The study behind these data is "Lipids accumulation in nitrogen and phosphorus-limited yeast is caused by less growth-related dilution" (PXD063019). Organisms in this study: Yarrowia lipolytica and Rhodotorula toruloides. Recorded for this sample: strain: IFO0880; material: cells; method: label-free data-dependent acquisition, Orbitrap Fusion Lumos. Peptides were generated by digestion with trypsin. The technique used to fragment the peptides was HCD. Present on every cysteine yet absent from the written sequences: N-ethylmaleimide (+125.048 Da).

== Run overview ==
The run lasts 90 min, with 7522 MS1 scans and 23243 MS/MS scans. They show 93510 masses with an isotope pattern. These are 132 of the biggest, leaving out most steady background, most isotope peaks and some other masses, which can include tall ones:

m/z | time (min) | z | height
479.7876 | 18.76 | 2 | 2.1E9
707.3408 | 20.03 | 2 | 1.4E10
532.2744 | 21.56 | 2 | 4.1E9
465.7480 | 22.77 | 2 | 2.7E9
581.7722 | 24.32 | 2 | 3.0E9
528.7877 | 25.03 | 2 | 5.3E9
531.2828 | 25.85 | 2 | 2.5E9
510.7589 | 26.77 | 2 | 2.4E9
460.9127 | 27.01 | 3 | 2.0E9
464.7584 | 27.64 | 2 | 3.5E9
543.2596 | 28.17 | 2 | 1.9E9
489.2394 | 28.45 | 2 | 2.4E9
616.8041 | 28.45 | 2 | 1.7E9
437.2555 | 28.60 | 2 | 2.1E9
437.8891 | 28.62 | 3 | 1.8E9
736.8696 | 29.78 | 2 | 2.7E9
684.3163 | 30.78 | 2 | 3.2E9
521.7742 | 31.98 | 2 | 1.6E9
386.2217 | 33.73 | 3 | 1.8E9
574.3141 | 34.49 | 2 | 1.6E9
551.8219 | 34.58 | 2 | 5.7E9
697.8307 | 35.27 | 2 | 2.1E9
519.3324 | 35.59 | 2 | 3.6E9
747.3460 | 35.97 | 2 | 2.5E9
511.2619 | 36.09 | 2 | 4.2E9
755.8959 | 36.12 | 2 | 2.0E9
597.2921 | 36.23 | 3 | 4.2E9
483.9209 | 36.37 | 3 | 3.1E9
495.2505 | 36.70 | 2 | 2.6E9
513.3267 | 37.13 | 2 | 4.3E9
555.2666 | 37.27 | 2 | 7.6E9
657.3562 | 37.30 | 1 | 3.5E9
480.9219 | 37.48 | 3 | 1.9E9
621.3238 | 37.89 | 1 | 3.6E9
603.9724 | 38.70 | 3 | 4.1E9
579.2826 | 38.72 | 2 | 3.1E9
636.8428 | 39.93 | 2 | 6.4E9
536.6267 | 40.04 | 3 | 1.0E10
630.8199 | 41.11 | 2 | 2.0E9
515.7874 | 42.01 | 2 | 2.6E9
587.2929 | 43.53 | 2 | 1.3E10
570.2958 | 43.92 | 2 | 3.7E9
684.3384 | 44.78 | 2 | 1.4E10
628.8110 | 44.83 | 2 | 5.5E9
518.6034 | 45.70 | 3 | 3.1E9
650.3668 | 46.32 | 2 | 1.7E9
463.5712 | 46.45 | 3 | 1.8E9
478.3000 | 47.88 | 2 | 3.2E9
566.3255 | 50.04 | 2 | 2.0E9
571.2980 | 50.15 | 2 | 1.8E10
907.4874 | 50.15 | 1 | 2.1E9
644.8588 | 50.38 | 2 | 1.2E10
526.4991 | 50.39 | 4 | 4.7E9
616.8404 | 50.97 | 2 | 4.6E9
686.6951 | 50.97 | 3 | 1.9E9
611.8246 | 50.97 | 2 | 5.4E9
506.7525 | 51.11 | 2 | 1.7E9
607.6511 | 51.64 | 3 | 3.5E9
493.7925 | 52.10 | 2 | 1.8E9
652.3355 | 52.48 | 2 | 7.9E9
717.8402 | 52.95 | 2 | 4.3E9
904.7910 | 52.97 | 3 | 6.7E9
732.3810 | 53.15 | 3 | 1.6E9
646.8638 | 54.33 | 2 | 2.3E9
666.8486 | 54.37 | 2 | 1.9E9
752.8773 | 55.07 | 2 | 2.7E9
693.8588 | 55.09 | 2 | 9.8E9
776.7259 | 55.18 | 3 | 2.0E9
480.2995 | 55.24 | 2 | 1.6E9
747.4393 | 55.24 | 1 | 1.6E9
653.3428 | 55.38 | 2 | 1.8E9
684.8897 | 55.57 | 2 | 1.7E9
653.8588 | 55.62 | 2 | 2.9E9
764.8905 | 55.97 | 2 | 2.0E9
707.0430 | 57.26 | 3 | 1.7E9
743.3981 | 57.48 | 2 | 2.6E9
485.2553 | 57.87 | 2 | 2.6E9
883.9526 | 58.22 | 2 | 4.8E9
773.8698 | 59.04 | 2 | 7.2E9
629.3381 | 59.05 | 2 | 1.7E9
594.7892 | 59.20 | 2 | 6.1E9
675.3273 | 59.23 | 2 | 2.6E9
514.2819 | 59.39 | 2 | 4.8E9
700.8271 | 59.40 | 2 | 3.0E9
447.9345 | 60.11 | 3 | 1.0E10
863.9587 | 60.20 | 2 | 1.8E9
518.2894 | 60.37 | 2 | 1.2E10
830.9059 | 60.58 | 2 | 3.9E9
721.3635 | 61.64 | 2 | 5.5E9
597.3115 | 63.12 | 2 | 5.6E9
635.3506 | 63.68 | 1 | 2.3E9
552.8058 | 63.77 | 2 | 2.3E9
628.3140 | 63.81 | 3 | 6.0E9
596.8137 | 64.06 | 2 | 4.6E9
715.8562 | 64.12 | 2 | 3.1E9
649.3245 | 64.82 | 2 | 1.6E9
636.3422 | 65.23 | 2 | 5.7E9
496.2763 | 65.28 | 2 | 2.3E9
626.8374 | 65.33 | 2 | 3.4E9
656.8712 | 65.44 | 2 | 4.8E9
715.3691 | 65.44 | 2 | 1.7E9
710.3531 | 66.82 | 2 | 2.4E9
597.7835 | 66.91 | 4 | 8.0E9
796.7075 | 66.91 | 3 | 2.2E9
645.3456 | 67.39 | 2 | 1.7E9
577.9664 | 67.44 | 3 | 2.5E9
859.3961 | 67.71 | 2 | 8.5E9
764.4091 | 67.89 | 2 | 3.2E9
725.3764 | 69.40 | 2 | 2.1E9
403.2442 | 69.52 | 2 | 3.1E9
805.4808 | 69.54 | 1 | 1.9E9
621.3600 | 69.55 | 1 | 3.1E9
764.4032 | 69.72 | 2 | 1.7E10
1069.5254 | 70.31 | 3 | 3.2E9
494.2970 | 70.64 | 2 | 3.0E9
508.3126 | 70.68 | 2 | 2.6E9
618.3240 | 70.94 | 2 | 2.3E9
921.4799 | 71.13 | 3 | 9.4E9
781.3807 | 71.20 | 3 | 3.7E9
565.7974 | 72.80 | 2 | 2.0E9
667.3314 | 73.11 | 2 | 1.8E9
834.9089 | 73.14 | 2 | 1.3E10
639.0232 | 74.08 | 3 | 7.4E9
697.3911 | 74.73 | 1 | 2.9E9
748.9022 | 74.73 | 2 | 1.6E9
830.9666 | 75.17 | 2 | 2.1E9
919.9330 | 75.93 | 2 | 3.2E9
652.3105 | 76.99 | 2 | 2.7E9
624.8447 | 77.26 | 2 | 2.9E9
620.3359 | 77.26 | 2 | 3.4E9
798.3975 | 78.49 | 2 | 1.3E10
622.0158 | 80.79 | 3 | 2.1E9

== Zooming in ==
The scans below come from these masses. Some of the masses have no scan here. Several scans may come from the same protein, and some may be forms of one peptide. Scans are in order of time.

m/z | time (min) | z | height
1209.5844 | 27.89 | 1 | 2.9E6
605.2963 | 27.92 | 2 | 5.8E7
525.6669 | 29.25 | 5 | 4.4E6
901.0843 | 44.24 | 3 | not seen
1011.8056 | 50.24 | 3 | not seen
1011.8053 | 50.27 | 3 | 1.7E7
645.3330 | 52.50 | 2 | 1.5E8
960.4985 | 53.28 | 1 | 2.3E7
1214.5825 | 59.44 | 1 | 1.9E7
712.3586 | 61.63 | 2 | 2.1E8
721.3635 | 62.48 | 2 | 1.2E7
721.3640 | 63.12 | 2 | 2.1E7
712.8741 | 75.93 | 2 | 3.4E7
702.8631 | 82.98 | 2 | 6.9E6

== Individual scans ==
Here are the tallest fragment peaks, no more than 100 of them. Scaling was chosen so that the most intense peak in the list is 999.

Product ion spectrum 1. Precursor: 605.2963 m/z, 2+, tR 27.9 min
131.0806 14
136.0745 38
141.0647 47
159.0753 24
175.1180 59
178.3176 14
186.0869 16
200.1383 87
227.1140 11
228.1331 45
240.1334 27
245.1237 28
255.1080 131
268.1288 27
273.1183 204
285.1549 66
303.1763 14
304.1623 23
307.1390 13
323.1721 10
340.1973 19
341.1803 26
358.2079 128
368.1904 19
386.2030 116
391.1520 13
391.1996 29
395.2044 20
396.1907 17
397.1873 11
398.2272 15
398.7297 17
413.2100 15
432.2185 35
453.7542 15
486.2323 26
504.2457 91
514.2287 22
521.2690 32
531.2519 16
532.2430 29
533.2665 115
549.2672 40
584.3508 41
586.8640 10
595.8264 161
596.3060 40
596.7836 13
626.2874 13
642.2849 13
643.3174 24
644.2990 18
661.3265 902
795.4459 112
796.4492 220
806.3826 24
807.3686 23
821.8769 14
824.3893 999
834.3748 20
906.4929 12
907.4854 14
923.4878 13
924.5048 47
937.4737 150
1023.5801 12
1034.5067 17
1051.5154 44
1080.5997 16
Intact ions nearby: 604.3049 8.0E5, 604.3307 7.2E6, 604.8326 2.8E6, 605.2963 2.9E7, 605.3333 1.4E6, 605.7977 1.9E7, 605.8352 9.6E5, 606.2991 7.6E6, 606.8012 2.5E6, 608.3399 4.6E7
Putative peptide: GTNLYGATQER - 0.99
What each peak is:
175.1180  y1 +R
304.1623  y2 +E
432.2185  y3 +Q
533.2665  y4 +T
661.3265  y6 +GA
824.3893  y7 +Y
937.4737  y8 +L
1051.5154  y9 +N
159.0753  b2 +GT
273.1183  b3 +N
386.2030  b4 +L
549.2672  b5 +Y
643.3174  y6-H2O
644.2990  y6-NH3
806.3826  y7-H2O
807.3686  y7-NH3
141.0647  b2-H2O
255.1080  b3-H2O
368.1904  b4-H2O
531.2519  b5-H2O
532.2430  b5-NH3
131.0806  a2
245.1237  a3
358.2079  a4
521.2690  a5
596.7836  p-NH3(2+)
200.1383  internal NL-CO
228.1331  internal NL
391.1996  internal NLY
136.0745  Imm-Y

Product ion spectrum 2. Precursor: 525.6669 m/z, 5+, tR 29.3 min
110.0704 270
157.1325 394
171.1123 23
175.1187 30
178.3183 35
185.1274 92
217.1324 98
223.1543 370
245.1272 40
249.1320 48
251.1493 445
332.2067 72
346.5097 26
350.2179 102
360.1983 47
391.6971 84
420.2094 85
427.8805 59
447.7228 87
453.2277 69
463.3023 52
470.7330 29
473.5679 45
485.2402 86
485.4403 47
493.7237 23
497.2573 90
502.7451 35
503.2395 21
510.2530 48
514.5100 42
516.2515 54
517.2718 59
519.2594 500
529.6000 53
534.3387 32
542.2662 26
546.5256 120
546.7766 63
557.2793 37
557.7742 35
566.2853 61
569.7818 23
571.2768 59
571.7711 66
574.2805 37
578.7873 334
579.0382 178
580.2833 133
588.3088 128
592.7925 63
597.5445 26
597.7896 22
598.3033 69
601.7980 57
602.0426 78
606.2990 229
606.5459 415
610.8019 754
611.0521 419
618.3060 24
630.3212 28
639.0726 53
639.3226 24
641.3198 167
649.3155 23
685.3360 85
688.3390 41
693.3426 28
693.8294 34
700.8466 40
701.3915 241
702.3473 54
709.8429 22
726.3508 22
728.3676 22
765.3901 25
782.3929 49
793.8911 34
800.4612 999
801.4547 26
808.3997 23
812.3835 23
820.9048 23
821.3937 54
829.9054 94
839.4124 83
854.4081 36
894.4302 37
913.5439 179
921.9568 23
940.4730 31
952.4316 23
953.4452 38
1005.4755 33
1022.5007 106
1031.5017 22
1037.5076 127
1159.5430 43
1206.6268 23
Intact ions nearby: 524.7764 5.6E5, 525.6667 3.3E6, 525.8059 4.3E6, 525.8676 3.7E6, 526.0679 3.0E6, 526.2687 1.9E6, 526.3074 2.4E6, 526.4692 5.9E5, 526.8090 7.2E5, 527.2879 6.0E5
Putative peptide: ALQEQRPSQPAHPFPTGPSTHNAR - 0.99
What each peak is:
175.1187  y1 +R
360.1983  y3 +NA
497.2573  y4 +H
249.1320  y4(2+)
598.3033  y5 +T
685.3360  y6 +S
782.3929  y7 +P
391.6971  y7(2+)
839.4124  y8 +G
420.2094  y8(2+)
940.4730  y9 +T
470.7330  y9(2+)
1037.5076  y10 +P
519.2594  y10(2+)
346.5097  y10(3+)
592.7925  y11(2+) +F
641.3198  y12(2+) +P
427.8805  y12(3+)
709.8429  y13(2+) +H
473.5679  y13(3+)
793.8911  y15(2+) +PA
529.6000  y15(3+)
728.3676  y20(3+)
185.1274  b2 +AL
1206.6268  b11
921.9568  b17(2+)
821.3937  y8-H2O
510.2530  y10-H2O(2+)
700.8466  y13-H2O(2+)
157.1325  a2
542.2662  internal QEQR
110.0704  Imm-H

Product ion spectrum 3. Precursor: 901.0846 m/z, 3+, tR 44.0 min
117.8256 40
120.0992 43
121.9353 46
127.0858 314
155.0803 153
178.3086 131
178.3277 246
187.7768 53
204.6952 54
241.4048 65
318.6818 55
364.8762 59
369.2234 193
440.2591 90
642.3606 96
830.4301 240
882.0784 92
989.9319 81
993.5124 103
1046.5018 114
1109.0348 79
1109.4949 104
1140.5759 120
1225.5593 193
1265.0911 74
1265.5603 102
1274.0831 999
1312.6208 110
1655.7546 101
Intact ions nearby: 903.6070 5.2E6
Putative peptide: GPPSQQQWHGQSAGDFYSTTTAPPR - 0.90
What each peak is:
369.2234  y3 +PPR
440.2591  y4 +A
642.3606  y6 +TT
830.4301  y8 +ST
993.5124  y9 +Y
1140.5759  y10 +F
1312.6208  y12 +GD
1655.7546  y16
1225.5593  y22(2+)
1274.0831  y23(2+) +P
882.0784  y24(3+) +P
155.0803  b2 +GP
1109.4949  y20-NH3(2+)
1265.0911  y23-H2O(2+)
1265.5603  y23-NH3(2+)
127.0858  a2

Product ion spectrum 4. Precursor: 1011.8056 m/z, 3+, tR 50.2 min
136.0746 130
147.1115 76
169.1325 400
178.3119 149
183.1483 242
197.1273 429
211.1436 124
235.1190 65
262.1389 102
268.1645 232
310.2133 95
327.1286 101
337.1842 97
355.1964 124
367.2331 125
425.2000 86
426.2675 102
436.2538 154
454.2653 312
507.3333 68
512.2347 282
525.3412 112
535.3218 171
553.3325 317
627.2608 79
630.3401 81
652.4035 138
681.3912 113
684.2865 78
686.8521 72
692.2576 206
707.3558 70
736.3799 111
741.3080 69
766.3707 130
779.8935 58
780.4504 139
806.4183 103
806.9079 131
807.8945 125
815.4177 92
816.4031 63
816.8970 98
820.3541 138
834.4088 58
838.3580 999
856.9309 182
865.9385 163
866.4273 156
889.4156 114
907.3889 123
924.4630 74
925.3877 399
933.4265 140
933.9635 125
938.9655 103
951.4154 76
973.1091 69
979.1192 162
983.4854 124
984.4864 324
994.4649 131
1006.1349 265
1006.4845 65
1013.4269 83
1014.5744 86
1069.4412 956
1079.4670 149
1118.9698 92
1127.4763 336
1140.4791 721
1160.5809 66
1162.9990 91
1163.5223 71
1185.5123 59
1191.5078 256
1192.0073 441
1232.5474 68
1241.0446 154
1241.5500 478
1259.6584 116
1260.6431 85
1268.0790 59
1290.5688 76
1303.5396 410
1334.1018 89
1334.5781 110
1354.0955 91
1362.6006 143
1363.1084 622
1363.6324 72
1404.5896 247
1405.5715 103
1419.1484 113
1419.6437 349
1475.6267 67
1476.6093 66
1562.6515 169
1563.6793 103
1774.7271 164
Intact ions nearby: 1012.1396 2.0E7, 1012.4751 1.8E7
Putative peptide: VPLGSVVGAPHGTSPDSATYAGSSPGGDSYDK - 0.99
What each peak is:
147.1115  y1 +K
262.1389  y2 +D
425.2000  y3 +Y
512.2347  y4 +S
627.2608  y5 +D
684.2865  y6 +G
741.3080  y7 +G
838.3580  y8 +P
925.3877  y9 +S
1069.4412  y11 +GS
1140.4791  y12 +A
1303.5396  y13 +Y
1404.5896  y14 +T
1475.6267  y15 +A
1562.6515  y16 +S
1774.7271  y18 +PD
1127.4763  y23(2+)
1162.9990  y24(2+) +A
1191.5078  y25(2+) +G
1241.0446  y26(2+) +V
1290.5688  y27(2+) +V
1334.1018  y28(2+) +S
1362.6006  y29(2+) +G
1419.1484  y30(2+) +L
197.1273  b2 +VP
310.2133  b3 +L
367.2331  b4 +G
454.2653  b5 +S
553.3325  b6 +V
652.4035  b7 +V
780.4504  b9 +GA
1014.5744  b11 +PH
1259.6584  b14 +GTS
630.3401  b14(2+)
736.3799  b16(2+) +PD
779.8935  b17(2+) +S
815.4177  b18(2+) +A
865.9385  b19(2+) +T
820.3541  y8-H2O
907.3889  y9-H2O
1118.9698  y23-NH3(2+)
1354.0955  y29-NH3(2+)
436.2538  b5-H2O
535.3218  b6-H2O
806.4183  b18-H2O(2+)
856.9309  b19-H2O(2+)
169.1325  a2
426.2675  a5
525.3412  a6
1006.1349  p-NH3(3+)
183.1483  internal PL-CO
211.1436  internal PL
235.1190  internal PH
268.1645  internal PLG
327.1286  internal PGGD
355.1964  internal PLGS
136.0746  Imm-Y
1192.0073  y25(2+) M+1
1419.6437  y30(2+) M+1

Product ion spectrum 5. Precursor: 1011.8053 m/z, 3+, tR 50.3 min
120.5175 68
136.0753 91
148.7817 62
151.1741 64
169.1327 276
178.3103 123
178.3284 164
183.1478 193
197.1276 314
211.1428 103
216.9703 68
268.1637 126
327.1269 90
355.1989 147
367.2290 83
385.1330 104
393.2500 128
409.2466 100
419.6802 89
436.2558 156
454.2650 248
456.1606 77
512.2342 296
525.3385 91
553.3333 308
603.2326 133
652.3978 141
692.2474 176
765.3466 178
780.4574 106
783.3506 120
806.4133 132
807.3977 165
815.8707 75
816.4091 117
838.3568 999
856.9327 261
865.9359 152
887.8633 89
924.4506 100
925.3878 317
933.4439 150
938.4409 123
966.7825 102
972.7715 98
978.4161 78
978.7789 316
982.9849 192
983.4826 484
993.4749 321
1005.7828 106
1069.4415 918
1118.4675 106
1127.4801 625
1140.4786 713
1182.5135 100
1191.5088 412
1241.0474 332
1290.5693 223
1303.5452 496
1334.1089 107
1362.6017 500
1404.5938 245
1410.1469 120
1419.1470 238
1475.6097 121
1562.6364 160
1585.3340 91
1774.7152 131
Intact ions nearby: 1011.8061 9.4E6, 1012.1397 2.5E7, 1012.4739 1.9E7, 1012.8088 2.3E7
The same precursor as scan 4 and at about the same time. Recurring here: that scan's y18, y23(2+), y25(2+), y26(2+), y27(2+), y28(2+), y29(2+) and y30(2+).
Putative peptide: VPLGSVVGAPHGTSPDSATYAGSSPGGDSYDK - 0.99
What each peak is:
512.2342  y4
838.3568  y8
419.6802  y8(2+)
925.3878  y9 +S
1069.4415  y11 +GS
1140.4786  y12 +A
1303.5452  y13 +Y
1404.5938  y14 +T
1475.6097  y15 +A
1562.6364  y16 +S
1774.7152  y18 +PD
887.8633  y18(2+)
1127.4801  y23(2+)
1191.5088  y25(2+) +GA
1241.0474  y26(2+) +V
1290.5693  y27(2+) +V
1334.1089  y28(2+) +S
1362.6017  y29(2+) +G
1419.1470  y30(2+) +L
978.7789  y31(3+) +P
197.1276  b2 +VP
367.2290  b4 +LG
454.2650  b5 +S
553.3333  b6 +V
652.3978  b7 +V
780.4574  b9 +GA
865.9359  b19(2+)
982.9849  b21(2+) +YA
1118.4675  y23-H2O(2+)
1182.5135  y25-H2O(2+)
1410.1469  y30-H2O(2+)
436.2558  b5-H2O
806.4133  b18-H2O(2+)
856.9327  b19-H2O(2+)
169.1327  a2
525.3385  a6
183.1478  internal PL-CO
211.1428  internal PL
268.1637  internal PLG
327.1269  internal PGGD
355.1989  internal PLGS
136.0753  Imm-Y

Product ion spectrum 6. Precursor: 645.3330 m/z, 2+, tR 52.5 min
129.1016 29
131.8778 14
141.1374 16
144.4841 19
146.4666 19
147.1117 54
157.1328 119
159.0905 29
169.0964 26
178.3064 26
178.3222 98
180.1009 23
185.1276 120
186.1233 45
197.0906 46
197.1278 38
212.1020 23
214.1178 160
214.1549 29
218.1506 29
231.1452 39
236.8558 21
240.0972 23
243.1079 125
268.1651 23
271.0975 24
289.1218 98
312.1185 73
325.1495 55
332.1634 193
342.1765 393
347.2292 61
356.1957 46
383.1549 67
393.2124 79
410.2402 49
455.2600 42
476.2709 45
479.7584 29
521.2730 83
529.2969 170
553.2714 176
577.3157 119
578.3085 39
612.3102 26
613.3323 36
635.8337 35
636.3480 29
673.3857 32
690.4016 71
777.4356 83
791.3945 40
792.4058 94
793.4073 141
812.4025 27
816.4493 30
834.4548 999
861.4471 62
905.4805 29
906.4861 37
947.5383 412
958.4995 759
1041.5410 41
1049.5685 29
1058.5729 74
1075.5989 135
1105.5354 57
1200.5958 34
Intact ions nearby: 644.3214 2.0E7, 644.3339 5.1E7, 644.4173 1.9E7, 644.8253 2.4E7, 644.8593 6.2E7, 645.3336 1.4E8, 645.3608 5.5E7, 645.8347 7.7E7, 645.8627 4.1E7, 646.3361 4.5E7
Putative peptide: AIM[Oxidation]PGMNLVEAK - 0.75 or other - 0.25
What each peak is:
147.1117  y1 +K
218.1506  y2 +A
673.3857  y6
861.4471  y8 +GM
958.4995  y9 +P
479.7584  y9(2+)
1105.5354  y10 +M[Oxidation]
553.2714  y10(2+)
185.1276  b2 +AI
332.1634  b3 +M[Oxidation]
129.1016  y1-H2O
1041.5410  y10-CH4SO
521.2730  y10-CH4SO(2+)
268.1651  b3-CH4SO
157.1328  a2
613.3323  p-CH4SO(2+)
Another precursor seems to contribute: VNQIGSITESIK (2+), giving b2 214.1178, b3 342.1765, y3 347.2292, b4 455.2600, y4 476.2709, y5 577.3157, y6 690.4016, y7 777.4356, y8 834.4548, y9 947.5383, y10 1075.5989

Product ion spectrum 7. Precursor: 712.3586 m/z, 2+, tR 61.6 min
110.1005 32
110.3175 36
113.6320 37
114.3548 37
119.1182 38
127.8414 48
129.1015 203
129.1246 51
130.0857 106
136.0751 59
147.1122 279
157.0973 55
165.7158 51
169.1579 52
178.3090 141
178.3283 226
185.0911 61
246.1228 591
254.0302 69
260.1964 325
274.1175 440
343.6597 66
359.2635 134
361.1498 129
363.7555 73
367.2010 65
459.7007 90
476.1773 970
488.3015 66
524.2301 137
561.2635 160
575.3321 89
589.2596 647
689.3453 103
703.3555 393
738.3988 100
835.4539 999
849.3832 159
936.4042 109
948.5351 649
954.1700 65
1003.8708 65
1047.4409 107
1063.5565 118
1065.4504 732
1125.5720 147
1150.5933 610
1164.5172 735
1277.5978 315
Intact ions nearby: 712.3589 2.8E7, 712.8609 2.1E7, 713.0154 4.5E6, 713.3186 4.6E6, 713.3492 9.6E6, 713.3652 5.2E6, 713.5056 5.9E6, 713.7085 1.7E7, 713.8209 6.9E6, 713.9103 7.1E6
Putative peptide: no confident match

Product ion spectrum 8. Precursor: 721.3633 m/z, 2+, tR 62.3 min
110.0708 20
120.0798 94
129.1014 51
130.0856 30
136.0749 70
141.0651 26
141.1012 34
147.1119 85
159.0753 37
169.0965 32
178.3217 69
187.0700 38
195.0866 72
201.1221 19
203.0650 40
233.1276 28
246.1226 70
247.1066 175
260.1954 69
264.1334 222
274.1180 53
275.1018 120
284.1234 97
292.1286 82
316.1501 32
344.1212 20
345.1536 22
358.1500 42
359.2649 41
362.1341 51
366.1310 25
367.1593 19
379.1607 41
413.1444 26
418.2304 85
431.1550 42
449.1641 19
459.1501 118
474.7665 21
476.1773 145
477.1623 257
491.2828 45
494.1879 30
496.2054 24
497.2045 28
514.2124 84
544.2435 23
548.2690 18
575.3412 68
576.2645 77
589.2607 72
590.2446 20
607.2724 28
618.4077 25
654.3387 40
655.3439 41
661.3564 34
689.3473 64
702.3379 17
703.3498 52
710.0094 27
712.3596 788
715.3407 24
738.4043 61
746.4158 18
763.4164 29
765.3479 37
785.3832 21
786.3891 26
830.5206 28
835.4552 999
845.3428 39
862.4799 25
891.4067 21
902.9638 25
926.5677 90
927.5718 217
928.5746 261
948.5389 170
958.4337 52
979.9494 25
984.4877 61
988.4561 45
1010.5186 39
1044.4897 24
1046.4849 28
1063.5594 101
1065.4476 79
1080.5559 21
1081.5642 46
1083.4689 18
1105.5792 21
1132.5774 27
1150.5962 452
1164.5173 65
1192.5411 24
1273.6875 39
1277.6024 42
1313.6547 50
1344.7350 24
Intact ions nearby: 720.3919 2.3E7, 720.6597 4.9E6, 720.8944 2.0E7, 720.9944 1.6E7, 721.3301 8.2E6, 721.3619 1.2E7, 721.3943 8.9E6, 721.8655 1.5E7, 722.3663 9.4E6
Putative peptide: QYSDLPYSEVLK - 0.99
What each peak is:
147.1119  y1 +K
260.1954  y2 +L
359.2649  y3 +V
575.3412  y5 +SE
738.4043  y6 +Y
835.4552  y7 +P
418.2304  y7(2+)
948.5389  y8 +L
1063.5594  y9 +D
1150.5962  y10 +S
1313.6547  y11 +Y
292.1286  b2 +QY
379.1607  b3 +S
494.1879  b4 +D
607.2724  b5 +L
1083.4689  b9
129.1014  y1-H2O
130.0856  y1-NH3
1132.5774  y10-H2O
274.1180  b2-H2O
275.1018  b2-NH3
362.1341  b3-NH3
476.1773  b4-H2O
477.1623  b4-NH3
589.2607  b5-H2O
590.2446  b5-NH3
1065.4476  b9-H2O
1164.5173  b10-H2O
1277.6024  b11-H2O
264.1334  a2
712.3596  p-H2O(2+)
203.0650  internal SD
316.1501  internal SDL
366.1310  internal YSD
576.2645  internal PYSEV
689.3473  internal PYSEVL
136.0749  Imm-Y

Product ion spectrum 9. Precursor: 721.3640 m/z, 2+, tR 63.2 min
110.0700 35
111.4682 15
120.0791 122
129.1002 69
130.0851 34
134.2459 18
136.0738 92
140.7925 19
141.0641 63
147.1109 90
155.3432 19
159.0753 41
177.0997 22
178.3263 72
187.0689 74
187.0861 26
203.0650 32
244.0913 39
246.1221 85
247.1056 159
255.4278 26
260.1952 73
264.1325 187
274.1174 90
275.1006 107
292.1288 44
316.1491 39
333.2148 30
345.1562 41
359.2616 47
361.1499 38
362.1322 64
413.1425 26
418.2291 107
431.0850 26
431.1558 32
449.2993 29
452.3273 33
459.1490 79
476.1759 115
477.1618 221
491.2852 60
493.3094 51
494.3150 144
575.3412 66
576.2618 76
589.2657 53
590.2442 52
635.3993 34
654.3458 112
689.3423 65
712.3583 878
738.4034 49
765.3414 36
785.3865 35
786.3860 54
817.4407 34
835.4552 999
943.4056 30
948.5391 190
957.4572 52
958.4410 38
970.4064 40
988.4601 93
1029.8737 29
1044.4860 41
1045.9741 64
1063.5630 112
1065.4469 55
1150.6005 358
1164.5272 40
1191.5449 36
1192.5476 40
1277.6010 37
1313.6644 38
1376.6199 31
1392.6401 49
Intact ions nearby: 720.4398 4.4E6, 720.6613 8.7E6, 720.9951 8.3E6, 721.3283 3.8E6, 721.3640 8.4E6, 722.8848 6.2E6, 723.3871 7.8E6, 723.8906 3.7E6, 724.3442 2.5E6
Same precursor as scan 8. Recurring here: scan 8's y5, y6, y7, y7(2+), y8, y9, y10 and y11.
Putative peptide: QYSDLPYSEVLK - 0.99
What each peak is:
147.1109  y1 +K
260.1952  y2 +L
359.2616  y3 +V
575.3412  y5 +SE
738.4034  y6 +Y
835.4552  y7 +P
418.2291  y7(2+)
948.5391  y8 +L
1063.5630  y9 +D
1150.6005  y10 +S
1313.6644  y11 +Y
292.1288  b2 +QY
130.0851  y1-NH3
817.4407  y7-H2O
274.1174  b2-H2O
275.1006  b2-NH3
361.1499  b3-H2O
362.1322  b3-NH3
476.1759  b4-H2O
477.1618  b4-NH3
589.2657  b5-H2O
590.2442  b5-NH3
1065.4469  b9-H2O
1164.5272  b10-H2O
1277.6010  b11-H2O
264.1325  a2
712.3583  p-H2O(2+)
203.0650  internal SD
316.1491  internal SDL
576.2618  internal PYSEV
136.0738  Imm-Y
Another precursor seems to contribute: ADGFIEHAEFSGNMYGTSVK (3+), giving b3 244.0913, y3 333.2148, y5 491.2852, y6 654.3458, y7 785.3865

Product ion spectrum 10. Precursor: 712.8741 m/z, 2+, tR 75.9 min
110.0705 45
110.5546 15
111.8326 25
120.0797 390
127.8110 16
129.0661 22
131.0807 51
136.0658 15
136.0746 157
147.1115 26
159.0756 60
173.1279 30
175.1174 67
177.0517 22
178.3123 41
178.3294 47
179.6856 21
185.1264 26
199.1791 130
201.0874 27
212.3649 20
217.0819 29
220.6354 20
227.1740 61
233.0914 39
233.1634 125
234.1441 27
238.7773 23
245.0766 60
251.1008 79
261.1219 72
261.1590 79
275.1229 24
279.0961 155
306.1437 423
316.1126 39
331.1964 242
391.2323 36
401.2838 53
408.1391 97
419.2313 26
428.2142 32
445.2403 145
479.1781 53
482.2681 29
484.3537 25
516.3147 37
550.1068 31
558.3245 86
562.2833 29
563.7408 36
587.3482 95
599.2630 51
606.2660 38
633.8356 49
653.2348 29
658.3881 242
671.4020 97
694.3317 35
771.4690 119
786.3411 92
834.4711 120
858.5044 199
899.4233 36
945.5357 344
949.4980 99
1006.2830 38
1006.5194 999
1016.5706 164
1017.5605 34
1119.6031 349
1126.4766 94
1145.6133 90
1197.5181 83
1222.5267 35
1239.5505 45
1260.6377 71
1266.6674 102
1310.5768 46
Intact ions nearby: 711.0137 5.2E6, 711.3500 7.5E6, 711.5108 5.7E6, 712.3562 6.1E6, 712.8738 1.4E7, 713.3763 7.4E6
Putative peptide: SAFLGDYLLNPSK - 0.99
What each peak is:
147.1115  y1 +K
234.1441  y2 +S
331.1964  y3 +P
445.2403  y4 +N
558.3245  y5 +L
671.4020  y6 +L
834.4711  y7 +Y
949.4980  y8 +D
1006.5194  y9 +G
1119.6031  y10 +L
1266.6674  y11 +F
633.8356  y11(2+)
159.0756  b2 +SA
306.1437  b3 +F
419.2313  b4 +L
428.2142  y4-NH3
1260.6377  b12-H2O
131.0807  a2
391.2323  a4
199.1791  internal LL-CO
227.1740  internal LL
233.1634  internal FL-CO
261.1590  internal FL
120.0797  Imm-F
136.0746  Imm-Y
Another precursor seems to contribute: YDEASSLAADLLR (2+), giving y1 175.1174, b2 279.0961, y3 401.2838, b3 408.1391, b4 479.1781, y4 516.3147, y5 587.3482, b6 653.2348, y6 658.3881, y7 771.4690, y8 858.5044, y9 945.5357, y10 1016.5706, y11 1145.6133

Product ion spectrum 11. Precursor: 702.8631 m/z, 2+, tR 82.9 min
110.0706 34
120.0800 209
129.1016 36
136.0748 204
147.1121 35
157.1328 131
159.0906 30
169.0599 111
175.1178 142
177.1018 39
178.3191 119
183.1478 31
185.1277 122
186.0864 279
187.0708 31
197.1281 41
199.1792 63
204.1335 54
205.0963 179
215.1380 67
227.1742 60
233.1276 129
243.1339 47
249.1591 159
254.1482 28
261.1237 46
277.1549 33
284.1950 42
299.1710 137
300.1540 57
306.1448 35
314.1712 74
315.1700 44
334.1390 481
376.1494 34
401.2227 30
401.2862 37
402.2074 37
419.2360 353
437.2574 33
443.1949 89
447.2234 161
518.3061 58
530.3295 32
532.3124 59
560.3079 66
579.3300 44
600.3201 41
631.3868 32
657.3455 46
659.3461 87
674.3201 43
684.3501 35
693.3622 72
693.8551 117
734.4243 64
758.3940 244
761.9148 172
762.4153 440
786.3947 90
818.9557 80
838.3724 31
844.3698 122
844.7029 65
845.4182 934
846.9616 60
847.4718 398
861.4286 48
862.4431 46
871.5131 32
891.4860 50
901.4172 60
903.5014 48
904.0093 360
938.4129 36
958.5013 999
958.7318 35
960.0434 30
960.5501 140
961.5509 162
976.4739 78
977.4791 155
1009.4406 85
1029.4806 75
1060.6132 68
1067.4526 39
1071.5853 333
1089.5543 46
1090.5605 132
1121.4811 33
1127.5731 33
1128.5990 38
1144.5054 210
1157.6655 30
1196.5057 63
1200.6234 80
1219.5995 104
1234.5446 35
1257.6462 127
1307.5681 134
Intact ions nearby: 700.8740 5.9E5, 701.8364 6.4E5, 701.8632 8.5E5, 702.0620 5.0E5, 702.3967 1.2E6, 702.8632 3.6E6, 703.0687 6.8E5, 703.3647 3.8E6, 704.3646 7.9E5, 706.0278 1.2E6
Putative peptide: FGEILSCEIIR - 0.99
What each peak is:
175.1178  y1 +R
401.2862  y3 +II
530.3295  y4 +E
845.4182  y6 +SC
958.5013  y7 +L
1071.5853  y8 +I
1200.6234  y9 +E
1257.6462  y10 +G
205.0963  b2 +FG
334.1390  b3 +E
447.2234  b4 +I
560.3079  b5 +L
177.1018  a2
306.1448  a3
532.3124  a5
693.8551  p-H2O(2+)
300.1540  internal GEI
120.0800  Imm-F

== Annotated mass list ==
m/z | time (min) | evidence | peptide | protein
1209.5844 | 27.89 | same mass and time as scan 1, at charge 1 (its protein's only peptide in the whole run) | GTNLYGATQER | Putative cytoplasm protein (A0A2T0A4N2) (rests on one peptide)
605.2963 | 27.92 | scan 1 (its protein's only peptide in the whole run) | GTNLYGATQER | Putative cytoplasm protein (A0A2T0A4N2) (rests on one peptide)
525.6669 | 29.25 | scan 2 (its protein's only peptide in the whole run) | ALQEQRPSQPAHPFPTGPSTHNAR | MIT domain-containing protein (A0A0K3CCV5) (rests on one peptide)
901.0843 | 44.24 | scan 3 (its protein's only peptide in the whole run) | GPPSQQQWHGQSAGDFYSTTTAPPR | FGENESH: predicted gene_17.86 protein (A0A0K3CRN6) (rests on one peptide)
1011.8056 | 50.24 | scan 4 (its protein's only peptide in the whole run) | VPLGSVVGAPHGTSPDSATYAGSSPGGDSYDK | receptor protein-tyrosine kinase (A0A0K3CEN5) (rests on one peptide)
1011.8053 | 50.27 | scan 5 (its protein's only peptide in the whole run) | VPLGSVVGAPHGTSPDSATYAGSSPGGDSYDK | receptor protein-tyrosine kinase (A0A0K3CEN5) (rests on one peptide)
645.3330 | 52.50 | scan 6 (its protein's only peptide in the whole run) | AIM[Oxidation]PGMNLVEAK (uncertain) | RHTO0S05e02256g1_1 (A0A061AY90), if the peptide is right (rests on one peptide)
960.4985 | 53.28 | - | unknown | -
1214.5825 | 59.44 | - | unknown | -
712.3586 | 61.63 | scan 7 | unknown | -
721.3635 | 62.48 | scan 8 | QYSDLPYSEVLK | Hmg20b-like protein (A0A511K7G7)
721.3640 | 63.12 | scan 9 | QYSDLPYSEVLK | Hmg20b-like protein (A0A511K7G7)
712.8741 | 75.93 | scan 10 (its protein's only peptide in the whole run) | SAFLGDYLLNPSK | RHTO0S04e01310g1_1 (A0A061ANC5) (rests on one peptide)
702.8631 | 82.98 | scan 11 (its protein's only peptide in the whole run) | FGEILSCEIIR | Peptidyl-prolyl cis-trans isomerase (A0A0K3CA44) (rests on one peptide)